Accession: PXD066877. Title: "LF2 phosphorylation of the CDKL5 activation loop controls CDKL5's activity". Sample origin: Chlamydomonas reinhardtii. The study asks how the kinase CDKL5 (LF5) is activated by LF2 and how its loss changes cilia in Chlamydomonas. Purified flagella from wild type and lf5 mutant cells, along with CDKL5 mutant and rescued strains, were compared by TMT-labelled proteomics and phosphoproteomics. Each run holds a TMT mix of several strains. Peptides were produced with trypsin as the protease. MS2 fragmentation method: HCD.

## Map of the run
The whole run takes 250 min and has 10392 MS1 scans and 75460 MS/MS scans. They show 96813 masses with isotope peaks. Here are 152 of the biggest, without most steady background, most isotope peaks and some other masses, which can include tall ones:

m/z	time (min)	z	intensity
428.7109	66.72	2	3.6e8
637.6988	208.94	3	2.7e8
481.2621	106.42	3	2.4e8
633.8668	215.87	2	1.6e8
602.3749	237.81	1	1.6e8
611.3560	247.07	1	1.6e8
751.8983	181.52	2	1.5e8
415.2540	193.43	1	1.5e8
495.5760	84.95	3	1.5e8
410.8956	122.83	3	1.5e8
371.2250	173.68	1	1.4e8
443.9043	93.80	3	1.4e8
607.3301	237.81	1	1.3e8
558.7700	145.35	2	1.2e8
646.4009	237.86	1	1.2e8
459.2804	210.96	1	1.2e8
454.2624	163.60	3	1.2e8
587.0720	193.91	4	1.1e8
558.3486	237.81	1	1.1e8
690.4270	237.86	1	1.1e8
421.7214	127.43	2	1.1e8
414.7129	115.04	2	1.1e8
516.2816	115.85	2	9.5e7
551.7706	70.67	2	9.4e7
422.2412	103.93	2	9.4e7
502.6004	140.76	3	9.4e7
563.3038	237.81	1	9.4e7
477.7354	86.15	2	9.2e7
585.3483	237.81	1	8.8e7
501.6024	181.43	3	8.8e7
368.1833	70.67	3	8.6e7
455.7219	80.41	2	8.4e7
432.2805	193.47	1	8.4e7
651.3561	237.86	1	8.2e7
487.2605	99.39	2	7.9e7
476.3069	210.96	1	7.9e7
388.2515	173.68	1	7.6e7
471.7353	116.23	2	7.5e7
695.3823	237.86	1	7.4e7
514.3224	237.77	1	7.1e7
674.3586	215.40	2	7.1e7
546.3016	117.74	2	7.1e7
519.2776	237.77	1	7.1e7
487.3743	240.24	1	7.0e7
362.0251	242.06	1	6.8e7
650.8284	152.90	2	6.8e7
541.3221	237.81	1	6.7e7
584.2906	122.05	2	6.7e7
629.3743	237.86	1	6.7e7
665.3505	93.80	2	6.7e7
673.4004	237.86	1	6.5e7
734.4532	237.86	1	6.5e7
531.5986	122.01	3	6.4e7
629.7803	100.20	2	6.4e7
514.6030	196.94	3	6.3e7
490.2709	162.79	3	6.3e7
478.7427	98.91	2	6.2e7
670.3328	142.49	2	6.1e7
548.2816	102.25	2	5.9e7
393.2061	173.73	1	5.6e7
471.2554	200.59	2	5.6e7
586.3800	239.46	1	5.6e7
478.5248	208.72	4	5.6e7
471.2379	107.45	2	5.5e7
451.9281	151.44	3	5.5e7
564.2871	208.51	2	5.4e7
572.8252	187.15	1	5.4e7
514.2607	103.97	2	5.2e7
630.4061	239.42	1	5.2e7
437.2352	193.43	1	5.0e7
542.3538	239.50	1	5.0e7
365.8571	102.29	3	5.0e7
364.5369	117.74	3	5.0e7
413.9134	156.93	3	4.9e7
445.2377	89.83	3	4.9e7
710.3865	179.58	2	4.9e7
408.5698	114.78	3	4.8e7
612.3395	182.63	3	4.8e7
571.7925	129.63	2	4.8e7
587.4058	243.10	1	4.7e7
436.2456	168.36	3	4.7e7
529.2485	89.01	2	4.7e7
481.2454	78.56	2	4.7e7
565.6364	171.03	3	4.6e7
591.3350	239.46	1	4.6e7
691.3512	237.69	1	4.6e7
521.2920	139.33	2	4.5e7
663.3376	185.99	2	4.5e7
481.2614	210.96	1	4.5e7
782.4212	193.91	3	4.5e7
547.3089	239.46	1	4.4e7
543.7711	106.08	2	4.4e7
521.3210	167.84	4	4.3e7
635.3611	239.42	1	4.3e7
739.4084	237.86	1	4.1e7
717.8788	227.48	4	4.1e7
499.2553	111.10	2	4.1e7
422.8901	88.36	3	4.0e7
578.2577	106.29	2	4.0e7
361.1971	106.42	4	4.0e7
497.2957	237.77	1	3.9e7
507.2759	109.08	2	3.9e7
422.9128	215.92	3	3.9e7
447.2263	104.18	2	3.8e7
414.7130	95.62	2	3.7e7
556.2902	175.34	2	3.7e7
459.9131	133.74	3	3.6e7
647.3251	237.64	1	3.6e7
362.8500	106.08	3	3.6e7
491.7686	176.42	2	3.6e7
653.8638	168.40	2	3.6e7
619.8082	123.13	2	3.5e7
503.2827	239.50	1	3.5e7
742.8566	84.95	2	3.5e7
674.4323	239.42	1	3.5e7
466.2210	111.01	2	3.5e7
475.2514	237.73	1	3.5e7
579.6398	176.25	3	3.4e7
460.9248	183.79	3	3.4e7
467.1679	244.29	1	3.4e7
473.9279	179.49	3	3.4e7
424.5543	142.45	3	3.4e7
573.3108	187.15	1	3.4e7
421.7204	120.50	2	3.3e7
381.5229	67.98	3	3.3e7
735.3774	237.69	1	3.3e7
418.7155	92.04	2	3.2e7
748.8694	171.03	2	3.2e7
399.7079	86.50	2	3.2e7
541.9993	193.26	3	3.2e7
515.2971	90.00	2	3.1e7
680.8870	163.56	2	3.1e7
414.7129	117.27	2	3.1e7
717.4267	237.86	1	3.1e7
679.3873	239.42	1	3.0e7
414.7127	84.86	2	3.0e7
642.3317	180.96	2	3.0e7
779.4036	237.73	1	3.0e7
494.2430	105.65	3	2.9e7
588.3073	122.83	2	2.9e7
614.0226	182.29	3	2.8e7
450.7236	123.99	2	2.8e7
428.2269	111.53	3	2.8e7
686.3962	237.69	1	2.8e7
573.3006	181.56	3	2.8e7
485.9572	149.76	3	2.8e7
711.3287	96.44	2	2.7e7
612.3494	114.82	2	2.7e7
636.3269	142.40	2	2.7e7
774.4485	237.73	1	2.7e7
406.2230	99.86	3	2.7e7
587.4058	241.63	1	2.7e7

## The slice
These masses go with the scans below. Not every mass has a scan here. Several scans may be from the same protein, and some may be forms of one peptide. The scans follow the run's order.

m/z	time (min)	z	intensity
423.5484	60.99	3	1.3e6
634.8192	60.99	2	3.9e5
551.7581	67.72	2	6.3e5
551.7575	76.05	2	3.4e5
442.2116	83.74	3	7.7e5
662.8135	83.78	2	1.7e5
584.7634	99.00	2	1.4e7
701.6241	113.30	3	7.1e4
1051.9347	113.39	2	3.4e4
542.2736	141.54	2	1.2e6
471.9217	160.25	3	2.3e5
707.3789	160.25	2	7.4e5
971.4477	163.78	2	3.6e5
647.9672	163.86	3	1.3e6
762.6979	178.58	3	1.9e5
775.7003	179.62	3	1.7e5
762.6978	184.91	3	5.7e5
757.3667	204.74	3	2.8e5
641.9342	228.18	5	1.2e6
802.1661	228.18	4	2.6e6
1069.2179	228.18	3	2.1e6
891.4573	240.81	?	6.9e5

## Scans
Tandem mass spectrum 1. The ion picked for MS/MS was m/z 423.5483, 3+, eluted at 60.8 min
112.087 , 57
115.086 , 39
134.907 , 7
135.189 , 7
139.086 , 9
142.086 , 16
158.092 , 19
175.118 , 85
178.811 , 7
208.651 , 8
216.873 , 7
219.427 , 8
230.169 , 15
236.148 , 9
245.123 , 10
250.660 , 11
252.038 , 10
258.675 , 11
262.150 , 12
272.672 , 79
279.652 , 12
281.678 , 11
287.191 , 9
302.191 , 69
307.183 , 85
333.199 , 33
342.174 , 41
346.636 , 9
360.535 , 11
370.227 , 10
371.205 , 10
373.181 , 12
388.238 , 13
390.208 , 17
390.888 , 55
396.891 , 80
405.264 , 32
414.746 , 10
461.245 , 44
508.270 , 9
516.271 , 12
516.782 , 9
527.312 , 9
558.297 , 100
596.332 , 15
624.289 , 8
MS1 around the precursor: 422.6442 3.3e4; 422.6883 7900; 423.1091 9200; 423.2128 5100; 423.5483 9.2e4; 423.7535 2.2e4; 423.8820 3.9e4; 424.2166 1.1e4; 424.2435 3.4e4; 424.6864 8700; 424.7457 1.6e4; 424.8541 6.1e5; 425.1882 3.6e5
Proposed sequence: [+229.1629]-GTRS[+79.9663]PAQSR - near certain
From: Ion transport domain-containing protein (CHLRE_09g397142v5, A0A2K3DEN8)
Annotated peaks:
  175.118 y1
  262.150 y2
  390.208 y3
  461.245 y4
  558.297 y5
  279.652 y5++
  287.191 b1
  388.238 b2
  272.672 b3++
  158.092 y1-NH3
  245.123 y2-NH3
  373.181 y3-NH3
  370.227 b2-H2O
  527.312 b3-NH3
  307.183 b4-H3PO4++
  390.888 precursor-H3PO4+++
  112.087 imm R-NH3
  230.169 cleaved tag

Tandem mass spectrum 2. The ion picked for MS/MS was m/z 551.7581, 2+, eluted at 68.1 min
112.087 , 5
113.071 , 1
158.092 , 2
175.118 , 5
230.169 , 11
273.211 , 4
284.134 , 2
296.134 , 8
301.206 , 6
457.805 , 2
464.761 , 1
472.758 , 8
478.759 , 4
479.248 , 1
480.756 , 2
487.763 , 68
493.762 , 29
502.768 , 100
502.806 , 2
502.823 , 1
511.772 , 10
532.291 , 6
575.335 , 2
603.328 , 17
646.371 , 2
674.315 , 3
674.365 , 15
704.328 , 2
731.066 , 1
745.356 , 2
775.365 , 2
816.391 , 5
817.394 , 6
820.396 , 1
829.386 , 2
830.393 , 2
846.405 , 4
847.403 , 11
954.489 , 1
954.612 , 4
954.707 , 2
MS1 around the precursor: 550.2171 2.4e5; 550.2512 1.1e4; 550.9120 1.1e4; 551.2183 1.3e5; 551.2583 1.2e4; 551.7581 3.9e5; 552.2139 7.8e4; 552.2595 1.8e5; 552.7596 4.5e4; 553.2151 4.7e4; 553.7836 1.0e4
Proposed sequence: [+229.1629]-ASGSAASS[+79.9663]R - likely or [+229.1629]-ASGSAAS[+79.9663]SR - long shot
From: Uncharacterized protein (CHLRE_12g484900v5, A0A2K3D1R4)
Annotated peaks (top candidate):
  175.118 y1
  301.206 b1
  532.291 b4
  603.328 b5
  674.365 b6
  158.092 y1-NH3
  704.328 y8-H3PO4
  273.211 a1
  575.335 a5
  646.371 a6
  502.768 precursor-H3PO4++
  112.087 imm R-NH3
  230.169 cleaved tag

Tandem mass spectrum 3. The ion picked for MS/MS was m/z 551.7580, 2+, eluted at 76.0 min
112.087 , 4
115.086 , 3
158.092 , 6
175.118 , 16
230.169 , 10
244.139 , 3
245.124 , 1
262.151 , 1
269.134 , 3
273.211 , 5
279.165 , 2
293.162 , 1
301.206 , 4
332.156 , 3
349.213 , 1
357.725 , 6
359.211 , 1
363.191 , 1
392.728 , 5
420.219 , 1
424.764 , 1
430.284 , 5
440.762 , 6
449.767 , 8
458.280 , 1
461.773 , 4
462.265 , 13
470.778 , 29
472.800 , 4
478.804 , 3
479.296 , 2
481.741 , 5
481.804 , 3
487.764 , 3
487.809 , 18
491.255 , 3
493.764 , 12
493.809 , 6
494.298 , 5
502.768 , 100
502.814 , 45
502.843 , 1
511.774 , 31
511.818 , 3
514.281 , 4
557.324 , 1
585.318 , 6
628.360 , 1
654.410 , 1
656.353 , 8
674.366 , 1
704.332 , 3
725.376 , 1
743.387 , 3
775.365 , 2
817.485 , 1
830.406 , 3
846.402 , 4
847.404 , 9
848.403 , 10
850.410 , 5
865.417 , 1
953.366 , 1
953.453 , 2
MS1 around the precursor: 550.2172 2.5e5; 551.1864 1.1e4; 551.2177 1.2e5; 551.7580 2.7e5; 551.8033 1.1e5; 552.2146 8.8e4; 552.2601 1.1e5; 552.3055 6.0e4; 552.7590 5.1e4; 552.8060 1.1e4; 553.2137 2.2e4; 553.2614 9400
Proposed sequence: [+229.1629]-ASGS[+79.9663]AASSR - toss-up or [+229.1629]-AS[+79.9663]GSAASSR - long shot
From: Uncharacterized protein (CHLRE_12g484900v5, A0A2K3D1R4)
Annotated peaks (top candidate):
  175.118 y1
  262.151 y2
  420.219 y4
  491.255 y5
  301.206 b1
  158.092 y1-NH3
  244.139 y2-H2O
  245.124 y2-NH3
  332.156 y3-NH3
  704.332 y8-H3PO4
  514.281 b4-H3PO4
  585.318 b5-H3PO4
  656.353 b6-H3PO4
  743.387 b7-H3PO4
  273.211 a1
  502.768 precursor-H3PO4++
  112.087 imm R-NH3
  230.169 cleaved tag

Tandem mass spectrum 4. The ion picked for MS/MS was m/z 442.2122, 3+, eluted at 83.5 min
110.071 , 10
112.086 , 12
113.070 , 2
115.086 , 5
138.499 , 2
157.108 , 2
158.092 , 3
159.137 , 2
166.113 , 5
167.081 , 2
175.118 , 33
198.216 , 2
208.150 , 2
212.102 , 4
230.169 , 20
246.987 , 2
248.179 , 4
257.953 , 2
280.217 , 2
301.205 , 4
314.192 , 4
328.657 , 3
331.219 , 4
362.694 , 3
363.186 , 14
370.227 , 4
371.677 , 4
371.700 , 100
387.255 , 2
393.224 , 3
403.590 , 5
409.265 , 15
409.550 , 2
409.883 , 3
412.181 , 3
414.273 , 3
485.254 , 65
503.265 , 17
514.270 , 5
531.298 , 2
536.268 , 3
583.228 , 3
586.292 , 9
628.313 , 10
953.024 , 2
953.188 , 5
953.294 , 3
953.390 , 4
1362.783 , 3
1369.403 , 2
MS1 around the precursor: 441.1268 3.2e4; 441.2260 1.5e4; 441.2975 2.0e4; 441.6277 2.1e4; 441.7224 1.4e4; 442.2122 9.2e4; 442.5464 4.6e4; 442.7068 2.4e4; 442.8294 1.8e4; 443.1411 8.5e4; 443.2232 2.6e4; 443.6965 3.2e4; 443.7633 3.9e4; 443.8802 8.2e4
Proposed sequence: [+229.1629]-AS[+79.9663]DPNAERR - near certain
From: Uncharacterized protein (CHLRE_12g484900v5, A0A2K3D1R4)
Annotated peaks:
  175.118 y1
  331.219 y2
  166.113 y2++
  531.298 y4
  371.700 y6++
  301.205 b1
  583.228 b3
  157.108 y1-H2O
  158.092 y1-NH3
  314.192 y2-NH3
  514.270 y4-NH3
  628.313 y5-NH3
  362.694 y6-H2O++
  363.186 y6-NH3++
  370.227 b2-H3PO4
  485.254 b3-H3PO4
  409.550 precursor-H3PO4+++
  212.102 PN internal
  412.181 PNAE internal
  112.086 imm R-NH3
  230.169 cleaved tag

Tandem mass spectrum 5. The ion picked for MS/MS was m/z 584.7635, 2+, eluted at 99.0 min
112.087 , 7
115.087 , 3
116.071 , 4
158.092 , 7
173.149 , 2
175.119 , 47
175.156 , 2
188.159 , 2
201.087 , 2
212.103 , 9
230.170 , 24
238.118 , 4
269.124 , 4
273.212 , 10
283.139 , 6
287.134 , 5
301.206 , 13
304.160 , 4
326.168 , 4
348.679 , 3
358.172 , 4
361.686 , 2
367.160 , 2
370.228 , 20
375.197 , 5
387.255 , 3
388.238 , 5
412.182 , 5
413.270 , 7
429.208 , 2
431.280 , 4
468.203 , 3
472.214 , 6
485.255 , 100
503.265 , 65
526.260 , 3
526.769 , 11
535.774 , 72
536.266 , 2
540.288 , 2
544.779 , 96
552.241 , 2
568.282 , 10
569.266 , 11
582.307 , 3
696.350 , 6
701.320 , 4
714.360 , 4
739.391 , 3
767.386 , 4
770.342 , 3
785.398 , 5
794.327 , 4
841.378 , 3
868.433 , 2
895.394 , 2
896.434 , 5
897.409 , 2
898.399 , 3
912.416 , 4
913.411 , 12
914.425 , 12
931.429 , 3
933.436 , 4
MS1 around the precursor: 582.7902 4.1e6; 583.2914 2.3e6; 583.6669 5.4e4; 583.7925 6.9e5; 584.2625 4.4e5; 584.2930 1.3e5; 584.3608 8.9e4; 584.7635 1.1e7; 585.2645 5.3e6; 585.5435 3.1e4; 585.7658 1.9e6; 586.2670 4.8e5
Compared with scan 4, this peptide measures about 156.10 Da lighter. Shared peaks include scan 4's b1 and y1. Shifted by that mass: that scan's y4 to 375.197 (y3 here).
Proposed sequence: [+229.1629]-AS[+79.9663]DPNAER - near certain
From: Uncharacterized protein (CHLRE_12g484900v5, A0A2K3D1R4)
Annotated peaks:
  175.119 y1
  304.160 y2
  375.197 y3
  701.320 y6
  301.206 b1
  468.203 b2
  794.327 b5
  158.092 y1-NH3
  287.134 y2-NH3
  358.172 y3-NH3
  472.214 y4-NH3
  568.282 y5-H2O
  569.266 y5-NH3
  770.342 y7-H3PO4
  370.228 b2-H3PO4
  485.255 b3-H3PO4
  582.307 b4-H3PO4
  696.350 b5-H3PO4
  767.386 b6-H3PO4
  896.434 b7-H3PO4
  273.212 a1
  535.774 precursor-H3PO4++
  201.087 AE internal
  212.103 PN internal
  283.139 PNA internal
  412.182 PNAE internal
  112.087 imm R-NH3
  230.170 cleaved tag

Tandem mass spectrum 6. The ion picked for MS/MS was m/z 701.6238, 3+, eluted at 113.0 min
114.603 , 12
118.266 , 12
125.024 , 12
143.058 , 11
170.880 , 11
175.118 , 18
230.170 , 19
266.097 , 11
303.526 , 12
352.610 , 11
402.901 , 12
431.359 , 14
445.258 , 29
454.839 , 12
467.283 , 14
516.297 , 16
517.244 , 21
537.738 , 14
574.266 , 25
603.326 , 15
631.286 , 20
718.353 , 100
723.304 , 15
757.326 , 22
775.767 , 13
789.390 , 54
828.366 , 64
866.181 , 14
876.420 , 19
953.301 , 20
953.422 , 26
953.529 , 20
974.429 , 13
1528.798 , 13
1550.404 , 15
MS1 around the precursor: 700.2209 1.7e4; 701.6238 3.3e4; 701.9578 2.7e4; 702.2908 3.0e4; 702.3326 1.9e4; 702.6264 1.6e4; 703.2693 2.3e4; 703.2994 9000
Proposed sequence: [+229.1629]-SGAASDASDGEAS[+79.9663]GGGGGGGGGR - near certain
From: Ion transport domain-containing protein (CHLRE_09g397142v5, A0A2K3DEN8)
Annotated peaks:
  175.118 y1
  517.244 y7
  574.266 y8
  631.286 y9
  445.258 b3
  516.297 b4
  603.326 b5
  718.353 b6
  789.390 b7
  876.420 b8
  757.326 y11-H3PO4
  828.366 y12-H3PO4
  230.170 cleaved tag

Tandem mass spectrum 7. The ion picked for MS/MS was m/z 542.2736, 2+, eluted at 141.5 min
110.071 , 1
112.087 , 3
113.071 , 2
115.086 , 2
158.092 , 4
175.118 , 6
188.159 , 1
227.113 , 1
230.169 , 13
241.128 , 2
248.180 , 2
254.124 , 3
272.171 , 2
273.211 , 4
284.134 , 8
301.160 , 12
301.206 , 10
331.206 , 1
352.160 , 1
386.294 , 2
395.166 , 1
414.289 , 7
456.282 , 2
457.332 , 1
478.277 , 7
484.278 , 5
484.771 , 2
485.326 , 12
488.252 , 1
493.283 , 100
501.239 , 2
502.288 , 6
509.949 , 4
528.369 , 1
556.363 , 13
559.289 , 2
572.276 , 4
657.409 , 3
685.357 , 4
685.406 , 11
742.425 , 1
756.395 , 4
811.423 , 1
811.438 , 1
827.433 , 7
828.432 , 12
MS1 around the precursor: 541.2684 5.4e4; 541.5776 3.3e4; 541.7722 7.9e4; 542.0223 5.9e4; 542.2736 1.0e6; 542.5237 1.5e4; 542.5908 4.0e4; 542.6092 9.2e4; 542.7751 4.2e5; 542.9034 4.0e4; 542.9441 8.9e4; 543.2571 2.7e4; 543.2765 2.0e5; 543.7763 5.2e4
Proposed sequence: [+229.1629]-ALAAEGS[+79.9663]R - near certain
From: Ion transport domain-containing protein (CHLRE_09g397142v5, A0A2K3DEN8)
Annotated peaks:
  175.118 y1
  301.206 b1
  414.289 b2
  485.326 b3
  556.363 b4
  685.406 b5
  742.425 b6
  158.092 y1-NH3
  301.160 y3-H3PO4
  501.239 y5-H3PO4
  572.276 y6-H3PO4
  685.357 y7-H3PO4
  273.211 a1
  386.294 a2
  457.332 a3
  528.369 a4
  657.409 a5
  493.283 precursor-H3PO4++
  112.087 imm R-NH3
  230.169 cleaved tag

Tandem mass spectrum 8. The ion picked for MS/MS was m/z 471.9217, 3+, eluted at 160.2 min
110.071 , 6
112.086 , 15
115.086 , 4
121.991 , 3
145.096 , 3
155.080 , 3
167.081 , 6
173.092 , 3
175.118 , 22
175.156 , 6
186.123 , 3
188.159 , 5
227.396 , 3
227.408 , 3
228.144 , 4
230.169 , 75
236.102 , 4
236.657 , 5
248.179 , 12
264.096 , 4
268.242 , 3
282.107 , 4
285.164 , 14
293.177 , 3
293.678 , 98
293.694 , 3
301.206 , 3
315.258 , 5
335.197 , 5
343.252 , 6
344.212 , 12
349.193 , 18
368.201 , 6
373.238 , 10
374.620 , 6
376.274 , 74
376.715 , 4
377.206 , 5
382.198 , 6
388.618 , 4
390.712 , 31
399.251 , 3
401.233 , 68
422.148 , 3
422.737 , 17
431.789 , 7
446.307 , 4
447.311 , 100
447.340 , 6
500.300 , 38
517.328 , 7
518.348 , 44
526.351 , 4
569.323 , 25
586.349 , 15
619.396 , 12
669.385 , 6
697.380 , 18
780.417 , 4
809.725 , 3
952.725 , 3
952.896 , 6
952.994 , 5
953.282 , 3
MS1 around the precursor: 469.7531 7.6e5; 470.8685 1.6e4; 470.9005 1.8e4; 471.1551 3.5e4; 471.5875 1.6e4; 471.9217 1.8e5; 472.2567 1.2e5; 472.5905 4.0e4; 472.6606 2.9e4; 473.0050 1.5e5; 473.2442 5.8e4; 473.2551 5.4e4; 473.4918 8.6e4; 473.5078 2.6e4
Proposed sequence: [+229.1629]-NGVS[+79.9663]QTAAK[+229.1629] - near certain
From: Uncharacterized protein (CHLRE_12g484900v5, A0A2K3D1R4)
Annotated peaks:
  376.274 y1
  447.311 y2
  518.348 y3
  619.396 y4
  344.212 b1
  401.233 b2
  500.300 b3
  569.323 b4-H3PO4
  697.380 b5-H3PO4
  373.238 a2
  145.096 TA-CO internal
  155.080 TA-H2O internal
  173.092 TA internal
  230.169 cleaved tag

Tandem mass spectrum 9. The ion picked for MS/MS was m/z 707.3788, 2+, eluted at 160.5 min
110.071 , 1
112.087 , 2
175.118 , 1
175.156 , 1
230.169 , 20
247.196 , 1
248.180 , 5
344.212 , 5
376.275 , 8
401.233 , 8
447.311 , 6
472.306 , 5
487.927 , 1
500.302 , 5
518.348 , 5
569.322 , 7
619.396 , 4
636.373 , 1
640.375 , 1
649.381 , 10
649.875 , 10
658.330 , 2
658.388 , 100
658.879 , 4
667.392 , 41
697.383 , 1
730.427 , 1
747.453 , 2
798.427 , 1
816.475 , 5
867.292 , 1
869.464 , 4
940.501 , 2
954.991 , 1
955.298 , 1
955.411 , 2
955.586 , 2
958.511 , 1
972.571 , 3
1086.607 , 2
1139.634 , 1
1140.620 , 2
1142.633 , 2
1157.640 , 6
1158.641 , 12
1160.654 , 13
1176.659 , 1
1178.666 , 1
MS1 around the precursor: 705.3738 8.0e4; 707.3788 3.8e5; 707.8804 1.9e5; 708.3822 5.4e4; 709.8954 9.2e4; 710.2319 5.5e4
The same neutral mass as scan 8, at another charge and at about the same time. Recurring here: scan 8's b1, b2, b3, y1, y2, y3 and y4.
Proposed sequence: [+229.1629]-NGVS[+79.9663]QTAAK[+229.1629] - near certain
From: Uncharacterized protein (CHLRE_12g484900v5, A0A2K3D1R4)
Annotated peaks:
  376.275 y1
  447.311 y2
  518.348 y3
  619.396 y4
  747.453 y5
  344.212 b1
  401.233 b2
  500.302 b3
  730.427 y5-NH3
  816.475 y6-H3PO4
  972.571 y8-H3PO4
  569.322 b4-H3PO4
  697.383 b5-H3PO4
  798.427 b6-H3PO4
  869.464 b7-H3PO4
  940.501 b8-H3PO4
  472.306 a3
  658.388 precursor-H3PO4++
  230.169 cleaved tag

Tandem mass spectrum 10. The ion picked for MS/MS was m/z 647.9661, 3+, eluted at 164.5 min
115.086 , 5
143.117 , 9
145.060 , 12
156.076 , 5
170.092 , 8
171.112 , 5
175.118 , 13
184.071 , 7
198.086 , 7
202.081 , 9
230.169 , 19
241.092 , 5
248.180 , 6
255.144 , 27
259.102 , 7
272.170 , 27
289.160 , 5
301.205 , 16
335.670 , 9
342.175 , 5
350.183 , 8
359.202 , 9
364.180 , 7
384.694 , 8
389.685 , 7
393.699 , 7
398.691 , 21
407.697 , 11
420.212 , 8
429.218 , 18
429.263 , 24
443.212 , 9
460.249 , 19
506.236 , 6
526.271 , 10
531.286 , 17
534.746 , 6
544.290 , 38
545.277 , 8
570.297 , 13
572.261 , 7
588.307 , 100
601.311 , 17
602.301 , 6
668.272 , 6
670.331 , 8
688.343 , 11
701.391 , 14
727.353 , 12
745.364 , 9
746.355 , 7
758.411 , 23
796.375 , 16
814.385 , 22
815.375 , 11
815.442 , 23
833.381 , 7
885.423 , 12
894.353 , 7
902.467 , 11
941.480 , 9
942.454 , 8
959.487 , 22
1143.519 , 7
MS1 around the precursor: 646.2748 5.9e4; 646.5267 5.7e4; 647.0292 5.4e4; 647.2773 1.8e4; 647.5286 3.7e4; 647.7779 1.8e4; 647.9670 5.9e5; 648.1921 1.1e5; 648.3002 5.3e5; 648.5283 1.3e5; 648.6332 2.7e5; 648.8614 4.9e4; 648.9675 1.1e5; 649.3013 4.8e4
Proposed sequence: [+229.1629]-AQN[+0.9840]GSGS[+79.9663]AGSGGLGATSPR - very likely
From: Uncharacterized protein (CHLRE_12g484900v5, A0A2K3D1R4)
Annotated peaks:
  175.118 y1
  272.170 y2
  359.202 y3
  460.249 y4
  531.286 y5
  588.307 y6
  701.391 y7
  758.411 y8
  902.467 y10
  959.487 y11
  301.205 b1
  429.263 b2
  544.290 b3
  601.311 b4
  688.343 b5
  745.364 b6
  255.144 y2-NH3
  342.175 y3-NH3
  570.297 y6-H2O
  941.480 y11-H2O
  670.331 b5-H2O
  727.353 b6-H2O
  814.385 b7-H3PO4
  894.353 b7-H2O
  885.423 b8-H3PO4
  1143.519 b12-H3PO4
  143.117 GL-CO internal
  145.060 GS internal
  171.112 GL internal
  184.071 GSG-H2O internal
  202.081 GSG internal
  259.102 GSGG internal
  230.169 cleaved tag

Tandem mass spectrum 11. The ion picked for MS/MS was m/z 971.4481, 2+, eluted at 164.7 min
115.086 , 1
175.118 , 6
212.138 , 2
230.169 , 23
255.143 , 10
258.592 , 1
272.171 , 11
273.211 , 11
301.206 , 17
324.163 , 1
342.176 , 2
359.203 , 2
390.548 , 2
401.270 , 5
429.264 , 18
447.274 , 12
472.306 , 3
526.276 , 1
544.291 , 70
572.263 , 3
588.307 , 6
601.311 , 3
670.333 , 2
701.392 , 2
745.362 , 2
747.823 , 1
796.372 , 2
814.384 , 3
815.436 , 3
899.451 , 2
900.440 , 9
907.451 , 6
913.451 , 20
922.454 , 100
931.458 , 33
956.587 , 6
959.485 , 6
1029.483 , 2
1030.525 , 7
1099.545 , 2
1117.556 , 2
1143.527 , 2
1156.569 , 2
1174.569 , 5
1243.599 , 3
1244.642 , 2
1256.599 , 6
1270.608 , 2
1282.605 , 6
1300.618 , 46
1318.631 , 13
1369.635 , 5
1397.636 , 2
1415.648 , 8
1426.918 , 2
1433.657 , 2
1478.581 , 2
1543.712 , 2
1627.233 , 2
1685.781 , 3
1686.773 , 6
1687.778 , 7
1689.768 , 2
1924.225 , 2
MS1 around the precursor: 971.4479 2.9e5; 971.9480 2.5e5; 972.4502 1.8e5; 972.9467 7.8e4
The same neutral mass as scan 10, at another charge and at about the same time. A modification may sit on another residue here, which would move the fragments between the two sites. The peaks in common include scan 10's b3, b4, y1, y2, y3, y6, y7 and y11.
Proposed sequence: [+229.1629]-AQN[+0.9840]GS[+79.9663]GSAGSGGLGATSPR - very likely
From: Uncharacterized protein (CHLRE_12g484900v5, A0A2K3D1R4)
Annotated peaks:
  175.118 y1
  272.171 y2
  359.203 y3
  588.307 y6
  701.392 y7
  815.436 y9
  959.485 y11
  1030.525 y12
  1117.556 y13
  1174.569 y14
  301.206 b1
  429.264 b2
  544.291 b3
  601.311 b4
  255.143 y2-NH3
  342.176 y3-NH3
  1099.545 y13-H2O
  1156.569 y14-H2O
  1243.599 y15-H3PO4
  1300.618 y16-H3PO4
  1415.648 y17-H3PO4
  1543.712 y18-H3PO4
  526.276 b3-H2O
  670.333 b5-H3PO4
  814.384 b7-H3PO4
  1029.483 b10-H3PO4
  1143.527 b12-H3PO4
  1256.599 b13-H3PO4
  273.211 a1
  401.270 a2
  922.454 precursor-H3PO4++
  230.169 cleaved tag

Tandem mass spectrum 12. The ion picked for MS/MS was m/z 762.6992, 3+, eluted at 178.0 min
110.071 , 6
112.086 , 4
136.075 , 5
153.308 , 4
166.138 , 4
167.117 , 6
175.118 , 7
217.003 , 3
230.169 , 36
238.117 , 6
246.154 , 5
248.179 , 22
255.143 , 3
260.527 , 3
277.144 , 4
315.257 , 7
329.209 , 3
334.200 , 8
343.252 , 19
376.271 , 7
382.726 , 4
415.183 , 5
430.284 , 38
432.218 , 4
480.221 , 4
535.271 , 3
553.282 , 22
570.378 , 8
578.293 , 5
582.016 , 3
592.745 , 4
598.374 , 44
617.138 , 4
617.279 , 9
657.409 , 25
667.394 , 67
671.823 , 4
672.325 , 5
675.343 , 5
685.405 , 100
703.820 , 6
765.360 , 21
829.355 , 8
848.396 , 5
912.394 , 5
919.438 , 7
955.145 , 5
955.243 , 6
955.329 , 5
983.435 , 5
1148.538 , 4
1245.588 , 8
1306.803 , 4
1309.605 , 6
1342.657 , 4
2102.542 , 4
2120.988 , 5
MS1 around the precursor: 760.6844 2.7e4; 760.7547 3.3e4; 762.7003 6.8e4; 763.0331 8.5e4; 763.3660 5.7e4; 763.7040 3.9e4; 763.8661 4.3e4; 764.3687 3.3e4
Proposed sequence: [+229.1629]-ISPASPPPSAAAT[+79.9663]PDHSM[+15.9949]AR - near certain
From: Ion transport domain-containing protein (CHLRE_09g397142v5, A0A2K3DEN8)
Annotated peaks:
  175.118 y1
  246.154 y2
  480.221 y4
  617.279 y5
  829.355 y7
  415.183 y7++
  343.252 b1
  430.284 b2
  598.374 b4
  685.405 b5
  553.282 y5-CH4SO
  765.360 y7-CH4SO
  912.394 y8-H3PO4
  983.435 y9-H3PO4
  703.820 y14-H3PO4++
  667.394 b5-H2O
  315.257 a1
  570.378 a4
  657.409 a5
  110.071 imm H
  112.086 imm R-NH3
  230.169 cleaved tag

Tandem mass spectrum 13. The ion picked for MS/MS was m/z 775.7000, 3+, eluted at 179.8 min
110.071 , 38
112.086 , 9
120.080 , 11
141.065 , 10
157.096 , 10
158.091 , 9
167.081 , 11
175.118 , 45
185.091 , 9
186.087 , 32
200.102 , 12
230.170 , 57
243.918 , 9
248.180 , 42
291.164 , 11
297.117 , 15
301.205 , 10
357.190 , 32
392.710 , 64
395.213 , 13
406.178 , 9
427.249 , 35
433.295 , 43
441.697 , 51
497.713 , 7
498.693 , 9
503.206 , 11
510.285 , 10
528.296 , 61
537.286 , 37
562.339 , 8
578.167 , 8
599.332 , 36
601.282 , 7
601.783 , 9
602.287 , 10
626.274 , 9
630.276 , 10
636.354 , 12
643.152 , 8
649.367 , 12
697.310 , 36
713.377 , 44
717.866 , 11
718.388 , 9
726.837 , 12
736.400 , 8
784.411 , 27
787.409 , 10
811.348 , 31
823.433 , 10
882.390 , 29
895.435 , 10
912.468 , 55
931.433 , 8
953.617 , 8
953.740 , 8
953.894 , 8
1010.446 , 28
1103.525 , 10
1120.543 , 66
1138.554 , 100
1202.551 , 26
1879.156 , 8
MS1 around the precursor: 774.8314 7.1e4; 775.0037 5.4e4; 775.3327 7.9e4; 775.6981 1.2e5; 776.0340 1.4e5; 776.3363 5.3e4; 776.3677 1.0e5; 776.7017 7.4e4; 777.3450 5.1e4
Proposed sequence: unknown

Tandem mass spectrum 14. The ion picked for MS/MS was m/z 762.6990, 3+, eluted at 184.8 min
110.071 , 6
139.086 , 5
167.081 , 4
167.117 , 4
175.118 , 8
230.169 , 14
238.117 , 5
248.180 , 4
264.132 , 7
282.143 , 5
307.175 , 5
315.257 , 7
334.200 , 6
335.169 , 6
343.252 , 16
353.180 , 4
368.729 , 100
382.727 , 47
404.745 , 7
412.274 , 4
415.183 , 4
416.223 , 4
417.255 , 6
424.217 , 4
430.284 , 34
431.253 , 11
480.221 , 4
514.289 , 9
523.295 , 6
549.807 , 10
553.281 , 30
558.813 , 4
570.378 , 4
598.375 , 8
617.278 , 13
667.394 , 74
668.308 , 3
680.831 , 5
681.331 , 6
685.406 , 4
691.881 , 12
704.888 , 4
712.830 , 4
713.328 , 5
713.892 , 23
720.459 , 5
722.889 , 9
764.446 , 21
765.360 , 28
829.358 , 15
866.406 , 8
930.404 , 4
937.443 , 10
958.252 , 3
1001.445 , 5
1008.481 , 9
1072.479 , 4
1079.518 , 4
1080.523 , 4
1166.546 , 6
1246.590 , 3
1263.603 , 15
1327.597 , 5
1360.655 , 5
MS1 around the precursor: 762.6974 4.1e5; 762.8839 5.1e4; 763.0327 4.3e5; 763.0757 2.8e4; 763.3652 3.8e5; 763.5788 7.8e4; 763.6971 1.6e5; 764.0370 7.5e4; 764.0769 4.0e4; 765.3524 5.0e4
Same precursor as scan 12, but 7 min later. A modification may sit on another residue here, which would move the fragments between the two sites. Recurring here: scan 12's b1, b2, b4, y1, y4, y5, y7 and y7++.
Proposed sequence: [+229.1629]-ISPAS[+79.9663]PPPSAAATPDHSM[+15.9949]AR - near certain
From: Ion transport domain-containing protein (CHLRE_09g397142v5, A0A2K3DEN8)
Annotated peaks:
  175.118 y1
  480.221 y4
  617.278 y5
  829.358 y7
  415.183 y7++
  930.404 y8
  1001.445 y9
  1072.479 y10
  1327.597 y13
  712.830 y14++
  343.252 b1
  430.284 b2
  598.375 b4
  416.223 y4-CH4SO
  553.281 y5-CH4SO
  668.308 y6-CH4SO
  765.360 y7-CH4SO
  866.406 y8-CH4SO
  937.443 y9-CH4SO
  1008.481 y10-CH4SO
  1079.518 y11-CH4SO
  1166.546 y12-CH4SO
  1263.603 y13-CH4SO
  1360.655 y14-CH4SO
  680.831 y14-CH4SO++
  412.274 b2-H2O
  667.394 b5-H3PO4
  764.446 b6-H3PO4
  315.257 a1
  570.378 a4
  264.132 PPS-H2O internal
  282.143 PPS internal
  353.180 PPSA internal
  424.217 PPSAA internal
  110.071 imm H
  230.169 cleaved tag
  681.331 y14-CH4SO++ M+1
  713.328 y14++ M+1
  1080.523 y11-CH4SO M+1

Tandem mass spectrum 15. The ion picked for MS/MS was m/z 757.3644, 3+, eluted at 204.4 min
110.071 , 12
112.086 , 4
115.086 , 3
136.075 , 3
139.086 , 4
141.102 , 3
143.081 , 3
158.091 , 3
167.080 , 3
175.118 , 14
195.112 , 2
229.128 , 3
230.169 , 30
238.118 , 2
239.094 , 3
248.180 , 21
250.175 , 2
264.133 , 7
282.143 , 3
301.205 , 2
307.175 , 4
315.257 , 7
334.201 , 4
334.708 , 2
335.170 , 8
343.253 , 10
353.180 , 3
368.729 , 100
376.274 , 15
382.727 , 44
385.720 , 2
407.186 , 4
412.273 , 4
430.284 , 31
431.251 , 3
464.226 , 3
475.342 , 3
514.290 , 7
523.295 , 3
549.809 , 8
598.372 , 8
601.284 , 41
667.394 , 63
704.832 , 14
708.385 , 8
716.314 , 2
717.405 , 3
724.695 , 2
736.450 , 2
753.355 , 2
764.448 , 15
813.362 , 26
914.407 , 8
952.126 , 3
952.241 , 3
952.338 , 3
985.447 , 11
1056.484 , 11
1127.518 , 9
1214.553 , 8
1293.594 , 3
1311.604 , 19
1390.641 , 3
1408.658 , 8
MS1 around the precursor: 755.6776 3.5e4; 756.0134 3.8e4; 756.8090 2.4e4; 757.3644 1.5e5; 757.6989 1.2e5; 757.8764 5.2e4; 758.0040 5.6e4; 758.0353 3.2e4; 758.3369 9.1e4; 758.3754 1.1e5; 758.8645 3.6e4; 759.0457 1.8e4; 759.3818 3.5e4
Relative to scan 14, the neutral mass is about 16.00 Da lighter. Shared peaks include scan 14's b1, b2, b4 and y1. Shifted by that mass, divided by the ion's charge: scan 14's y4 to 464.226, y5 to 601.284, y7 to 813.362, y7++ to 407.186, y8 to 914.407.
Proposed sequence: [+229.1629]-ISPAS[+79.9663]PPPSAAATPDHSMAR - near certain
From: Ion transport domain-containing protein (CHLRE_09g397142v5, A0A2K3DEN8)
Annotated peaks:
  175.118 y1
  464.226 y4
  601.284 y5
  716.314 y6
  813.362 y7
  407.186 y7++
  914.407 y8
  985.447 y9
  1056.484 y10
  1127.518 y11
  1214.553 y12
  1311.604 y13
  1408.658 y14
  704.832 y14++
  753.355 y15++
  343.253 b1
  430.284 b2
  598.372 b4
  158.091 y1-NH3
  229.128 y2-NH3
  1293.594 y13-H2O
  1390.641 y14-H2O
  412.273 b2-H2O
  667.394 b5-H3PO4
  764.448 b6-H3PO4
  315.257 a1
  115.086 AA-CO internal
  143.081 AA internal
  195.112 PP internal
  264.133 PPS-H2O internal
  282.143 PPS internal
  353.180 PPSA internal
  110.071 imm H
  112.086 imm R-NH3
  230.169 cleaved tag

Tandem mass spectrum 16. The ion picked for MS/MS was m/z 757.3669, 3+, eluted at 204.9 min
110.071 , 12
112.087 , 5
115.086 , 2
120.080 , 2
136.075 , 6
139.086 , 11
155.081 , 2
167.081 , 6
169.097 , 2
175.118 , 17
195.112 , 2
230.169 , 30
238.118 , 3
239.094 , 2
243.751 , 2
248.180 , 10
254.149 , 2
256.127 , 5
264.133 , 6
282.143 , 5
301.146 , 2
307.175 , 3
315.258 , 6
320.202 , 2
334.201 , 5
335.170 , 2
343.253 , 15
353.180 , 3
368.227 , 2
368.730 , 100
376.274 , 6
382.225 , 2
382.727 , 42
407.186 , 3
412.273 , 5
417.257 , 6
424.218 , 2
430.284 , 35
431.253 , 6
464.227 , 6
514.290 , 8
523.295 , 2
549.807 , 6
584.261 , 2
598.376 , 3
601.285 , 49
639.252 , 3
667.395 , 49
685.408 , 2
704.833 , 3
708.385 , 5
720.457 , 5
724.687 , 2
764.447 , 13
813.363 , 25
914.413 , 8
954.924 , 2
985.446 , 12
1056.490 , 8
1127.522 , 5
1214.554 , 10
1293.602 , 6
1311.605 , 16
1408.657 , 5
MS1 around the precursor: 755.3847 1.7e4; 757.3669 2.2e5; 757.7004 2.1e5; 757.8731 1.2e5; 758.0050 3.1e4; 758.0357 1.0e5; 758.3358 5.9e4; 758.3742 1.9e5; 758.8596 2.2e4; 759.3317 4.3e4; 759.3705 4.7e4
The same precursor as scan 15. The peaks in common include scan 15's y8, y9, y10, y11, y12, y13, y14 and y14++.
Proposed sequence: [+229.1629]-ISPAS[+79.9663]PPPSAAATPDHSMAR - near certain
From: Ion transport domain-containing protein (CHLRE_09g397142v5, A0A2K3DEN8)
Annotated peaks:
  175.118 y1
  464.227 y4
  601.285 y5
  301.146 y5++
  813.363 y7
  407.186 y7++
  914.413 y8
  985.446 y9
  1056.490 y10
  1127.522 y11
  1214.554 y12
  1311.605 y13
  1408.657 y14
  704.833 y14++
  343.253 b1
  430.284 b2
  598.376 b4
  584.261 y5-NH3
  1293.602 y13-H2O
  412.273 b2-H2O
  667.395 b5-H3PO4
  764.447 b6-H3PO4
  315.258 a1
  169.097 PA internal
  195.112 PP internal
  238.118 SPA-H2O internal
  256.127 SPA internal
  264.133 PPS-H2O internal
  282.143 PPS internal
  353.180 PPSA internal
  424.218 PPSAA internal
  639.252 PDHSMA internal
  110.071 imm H
  112.087 imm R-NH3
  230.169 cleaved tag

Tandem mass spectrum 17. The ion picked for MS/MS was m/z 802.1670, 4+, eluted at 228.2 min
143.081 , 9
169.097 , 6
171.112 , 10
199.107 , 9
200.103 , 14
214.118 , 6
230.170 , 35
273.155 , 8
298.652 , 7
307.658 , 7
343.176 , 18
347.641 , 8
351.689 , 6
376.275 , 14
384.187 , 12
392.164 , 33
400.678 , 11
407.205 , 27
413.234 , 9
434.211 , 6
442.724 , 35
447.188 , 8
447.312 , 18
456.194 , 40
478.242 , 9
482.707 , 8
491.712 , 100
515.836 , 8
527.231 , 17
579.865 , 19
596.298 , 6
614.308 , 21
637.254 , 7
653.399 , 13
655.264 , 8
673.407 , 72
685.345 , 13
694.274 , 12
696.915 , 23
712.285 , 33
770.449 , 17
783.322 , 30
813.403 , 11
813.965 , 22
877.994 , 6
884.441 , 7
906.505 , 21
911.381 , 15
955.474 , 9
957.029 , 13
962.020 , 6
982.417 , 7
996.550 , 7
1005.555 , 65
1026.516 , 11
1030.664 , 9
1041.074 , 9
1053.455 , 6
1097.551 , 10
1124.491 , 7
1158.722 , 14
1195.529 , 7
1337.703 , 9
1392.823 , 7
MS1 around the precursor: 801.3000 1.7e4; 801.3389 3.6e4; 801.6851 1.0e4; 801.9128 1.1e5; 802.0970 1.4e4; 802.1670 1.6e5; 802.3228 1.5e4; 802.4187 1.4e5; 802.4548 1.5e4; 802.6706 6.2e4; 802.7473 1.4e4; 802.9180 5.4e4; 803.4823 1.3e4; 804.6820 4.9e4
Proposed sequence: [+229.1629]-GGS[+79.9663]GSGAQAAAAPTGQSFSFGAK[+229.1629]PEAK[+229.1629] via the M+1 peak - near certain
From: Uncharacterized protein (CHLRE_12g484900v5, A0A2K3D1R4)
Annotated peaks:
  376.275 y1
  447.312 y2
  673.407 y4
  1030.664 y5
  515.836 y5++
  1158.722 y7
  579.865 y7++
  653.399 y8++
  1392.823 y9
  696.915 y9++
  770.449 y10++
  813.965 y11++
  877.994 y12++
  906.505 y13++
  957.029 y14++
  1005.555 y15++
  1041.074 y16++
  655.264 b5
  712.285 b6
  783.322 b7
  911.381 b8
  982.417 b9
  1053.455 b10
  1124.491 b11
  1195.529 b12
  996.550 y15-H2O++
  413.234 b3-H3PO4
  637.254 b5-H2O
  614.308 b6-H3PO4
  694.274 b6-H2O
  685.345 b7-H3PO4
  813.403 b8-H3PO4
  884.441 b9-H3PO4
  955.474 b10-H3PO4
  1026.516 b11-H3PO4
  1097.551 b12-H3PO4
  143.081 AA internal
  169.097 AP internal
  171.112 PT-CO internal
  199.107 PT internal
  200.103 AQ internal
  214.118 AAA internal
  384.187 PTGQ internal
  230.170 cleaved tag

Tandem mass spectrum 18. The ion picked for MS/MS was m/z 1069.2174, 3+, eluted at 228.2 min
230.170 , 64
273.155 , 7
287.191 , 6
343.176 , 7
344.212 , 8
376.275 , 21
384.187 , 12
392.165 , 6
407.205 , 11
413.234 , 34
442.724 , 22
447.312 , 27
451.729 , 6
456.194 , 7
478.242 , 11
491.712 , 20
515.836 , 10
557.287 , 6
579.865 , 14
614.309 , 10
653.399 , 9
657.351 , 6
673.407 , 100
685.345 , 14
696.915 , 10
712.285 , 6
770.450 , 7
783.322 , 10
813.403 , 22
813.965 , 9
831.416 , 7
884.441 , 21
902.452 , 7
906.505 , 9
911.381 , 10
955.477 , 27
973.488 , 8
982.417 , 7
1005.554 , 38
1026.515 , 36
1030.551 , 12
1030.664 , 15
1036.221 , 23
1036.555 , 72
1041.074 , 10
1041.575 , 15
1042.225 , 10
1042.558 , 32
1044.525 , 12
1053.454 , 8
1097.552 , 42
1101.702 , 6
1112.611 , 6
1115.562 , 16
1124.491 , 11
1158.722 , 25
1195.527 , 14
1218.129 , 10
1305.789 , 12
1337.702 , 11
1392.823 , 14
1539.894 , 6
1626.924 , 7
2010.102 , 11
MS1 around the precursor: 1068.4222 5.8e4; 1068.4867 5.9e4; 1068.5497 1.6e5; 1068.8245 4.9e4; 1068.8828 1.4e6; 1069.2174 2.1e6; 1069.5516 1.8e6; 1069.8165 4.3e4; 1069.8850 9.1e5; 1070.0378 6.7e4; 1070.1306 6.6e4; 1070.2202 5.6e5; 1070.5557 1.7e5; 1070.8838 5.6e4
Proposed sequence: [+229.1629]-GGS[+79.9663]GSGAQAAAAPTGQSFSFGAK[+229.1629]PEAK[+229.1629] via the M+1 peak - very likely or [+229.1629]-GGSGS[+79.9663]GAQAAAAPTGQSFSFGAK[+229.1629]PEAK[+229.1629] via the M+1 peak - long shot
From: Uncharacterized protein (CHLRE_12g484900v5, A0A2K3D1R4)
Annotated peaks (top candidate):
  376.275 y1
  447.312 y2
  673.407 y4
  1030.664 y5
  515.836 y5++
  1101.702 y6
  1158.722 y7
  579.865 y7++
  1305.789 y8
  653.399 y8++
  1392.823 y9
  696.915 y9++
  1539.894 y10
  770.450 y10++
  1626.924 y11
  813.965 y11++
  906.505 y13++
  2010.102 y15
  1005.554 y15++
  1041.074 y16++
  973.488 y26+++
  287.191 b1
  344.212 b2
  712.285 b6
  783.322 b7
  911.381 b8
  982.417 b9
  1053.454 b10
  1124.491 b11
  1195.527 b12
  413.234 b3-H3PO4
  557.287 b5-H3PO4
  614.309 b6-H3PO4
  685.345 b7-H3PO4
  813.403 b8-H3PO4
  884.441 b9-H3PO4
  955.477 b10-H3PO4
  1026.515 b11-H3PO4
  1097.552 b12-H3PO4
  1036.221 precursor-H3PO4+++
  384.187 PTGQ internal
  230.170 cleaved tag
  1036.555 precursor-H3PO4+++ M+1
  1041.575 y16++ M+1

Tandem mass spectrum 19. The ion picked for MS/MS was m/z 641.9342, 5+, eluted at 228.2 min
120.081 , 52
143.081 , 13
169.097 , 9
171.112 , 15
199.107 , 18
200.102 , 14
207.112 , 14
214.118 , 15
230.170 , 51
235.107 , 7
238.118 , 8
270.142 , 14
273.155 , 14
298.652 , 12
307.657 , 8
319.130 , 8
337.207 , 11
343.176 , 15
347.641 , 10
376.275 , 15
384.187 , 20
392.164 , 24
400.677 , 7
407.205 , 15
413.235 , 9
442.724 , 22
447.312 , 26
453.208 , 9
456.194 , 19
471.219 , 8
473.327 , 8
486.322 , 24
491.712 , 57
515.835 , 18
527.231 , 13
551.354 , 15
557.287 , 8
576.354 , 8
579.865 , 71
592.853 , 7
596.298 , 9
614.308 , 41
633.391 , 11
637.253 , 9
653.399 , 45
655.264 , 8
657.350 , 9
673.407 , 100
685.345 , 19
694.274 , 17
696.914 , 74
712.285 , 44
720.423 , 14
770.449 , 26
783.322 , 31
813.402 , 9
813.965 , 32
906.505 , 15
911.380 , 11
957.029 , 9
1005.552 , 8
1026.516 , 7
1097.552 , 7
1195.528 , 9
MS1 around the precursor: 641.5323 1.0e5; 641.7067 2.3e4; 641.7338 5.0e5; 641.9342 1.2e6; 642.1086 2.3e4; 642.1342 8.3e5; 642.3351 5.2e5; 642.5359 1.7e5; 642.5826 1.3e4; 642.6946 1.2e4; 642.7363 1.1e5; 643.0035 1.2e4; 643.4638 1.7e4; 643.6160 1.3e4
Proposed sequence: [+229.1629]-GGS[+79.9663]GSGAQAAAAPTGQSFSFGAK[+229.1629]PEAK[+229.1629] via the M+1 peak - near certain
From: Uncharacterized protein (CHLRE_12g484900v5, A0A2K3D1R4)
Annotated peaks:
  376.275 y1
  447.312 y2
  576.354 y3
  673.407 y4
  337.207 y4++
  515.835 y5++
  551.354 y6++
  579.865 y7++
  653.399 y8++
  696.914 y9++
  770.449 y10++
  813.965 y11++
  906.505 y13++
  957.029 y14++
  1005.552 y15++
  655.264 b5
  712.285 b6
  783.322 b7
  911.380 b8
  1195.528 b12
  413.235 b3-H3PO4
  557.287 b5-H3PO4
  637.253 b5-H2O
  614.308 b6-H3PO4
  694.274 b6-H2O
  685.345 b7-H3PO4
  813.402 b8-H3PO4
  1026.516 b11-H3PO4
  1097.552 b12-H3PO4
  143.081 AA internal
  169.097 AP internal
  171.112 PT-CO internal
  199.107 PT internal
  200.102 AQ internal
  207.112 SF-CO internal
  214.118 AAA internal
  235.107 SF internal
  270.142 APT internal
  384.187 PTGQ internal
  471.219 PTGQS internal
  486.322 GAK[+229.1629] internal
  633.391 FGAK[+229.1629] internal
  120.081 imm F
  230.170 cleaved tag

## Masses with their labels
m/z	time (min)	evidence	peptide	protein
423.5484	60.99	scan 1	[+229.1629]-GTRS[+79.9663]PAQSR	Ion transport domain-containing protein (A0A2K3DEN8)
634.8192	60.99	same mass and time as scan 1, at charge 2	[+229.1629]-GTRS[+79.9663]PAQSR	Ion transport domain-containing protein (A0A2K3DEN8)
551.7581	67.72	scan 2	[+229.1629]-ASGSAASS[+79.9663]R (site uncertain)	Uncharacterized protein (A0A2K3D1R4)
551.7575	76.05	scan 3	[+229.1629]-ASGS[+79.9663]AASSR (site uncertain)	Uncharacterized protein (A0A2K3D1R4)
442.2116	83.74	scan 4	[+229.1629]-AS[+79.9663]DPNAERR	Uncharacterized protein (A0A2K3D1R4)
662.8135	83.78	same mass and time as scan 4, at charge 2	[+229.1629]-AS[+79.9663]DPNAERR	Uncharacterized protein (A0A2K3D1R4)
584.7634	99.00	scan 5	[+229.1629]-AS[+79.9663]DPNAER	Uncharacterized protein (A0A2K3D1R4)
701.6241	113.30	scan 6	[+229.1629]-SGAASDASDGEAS[+79.9663]GGGGGGGGGR	Ion transport domain-containing protein (A0A2K3DEN8)
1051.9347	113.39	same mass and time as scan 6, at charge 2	[+229.1629]-SGAASDASDGEAS[+79.9663]GGGGGGGGGR	Ion transport domain-containing protein (A0A2K3DEN8)
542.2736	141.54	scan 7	[+229.1629]-ALAAEGS[+79.9663]R	Ion transport domain-containing protein (A0A2K3DEN8)
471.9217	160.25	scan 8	[+229.1629]-NGVS[+79.9663]QTAAK[+229.1629]	Uncharacterized protein (A0A2K3D1R4)
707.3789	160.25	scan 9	[+229.1629]-NGVS[+79.9663]QTAAK[+229.1629]	Uncharacterized protein (A0A2K3D1R4)
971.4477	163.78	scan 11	[+229.1629]-AQN[+0.9840]GS[+79.9663]GSAGSGGLGATSPR	Uncharacterized protein (A0A2K3D1R4)
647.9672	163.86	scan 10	[+229.1629]-AQN[+0.9840]GSGS[+79.9663]AGSGGLGATSPR	Uncharacterized protein (A0A2K3D1R4)
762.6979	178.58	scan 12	[+229.1629]-ISPASPPPSAAAT[+79.9663]PDHSM[+15.9949]AR	Ion transport domain-containing protein (A0A2K3DEN8)
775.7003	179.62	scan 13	unlabelled	-
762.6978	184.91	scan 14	[+229.1629]-ISPAS[+79.9663]PPPSAAATPDHSM[+15.9949]AR	Ion transport domain-containing protein (A0A2K3DEN8)
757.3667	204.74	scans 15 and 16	[+229.1629]-ISPAS[+79.9663]PPPSAAATPDHSMAR	Ion transport domain-containing protein (A0A2K3DEN8)
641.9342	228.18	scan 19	[+229.1629]-GGS[+79.9663]GSGAQAAAAPTGQSFSFGAK[+229.1629]PEAK[+229.1629] via the M+1 peak	Uncharacterized protein (A0A2K3D1R4)
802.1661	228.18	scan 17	[+229.1629]-GGS[+79.9663]GSGAQAAAAPTGQSFSFGAK[+229.1629]PEAK[+229.1629] via the M+1 peak	Uncharacterized protein (A0A2K3D1R4)
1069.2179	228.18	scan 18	[+229.1629]-GGS[+79.9663]GSGAQAAAAPTGQSFSFGAK[+229.1629]PEAK[+229.1629] via the M+1 peak (site uncertain)	Uncharacterized protein (A0A2K3D1R4)
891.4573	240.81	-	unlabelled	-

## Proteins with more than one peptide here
- Scans 1, 6, 7, 12, 14, 15 and 16: 4 peptides of Ion transport domain-containing protein (CHLRE_09g397142v5, A0A2K3DEN8). These scans cover residues 1429-1460, 1579-1598 and 2230-2237 of its 2340 residues.
- Scans 2, 3, 4, 5, 8, 9, 10, 11, 17, 18 and 19: 6 peptides of Uncharacterized protein (CHLRE_12g484900v5, A0A2K3D1R4). These scans cover residues 286-358 of its 547 residues.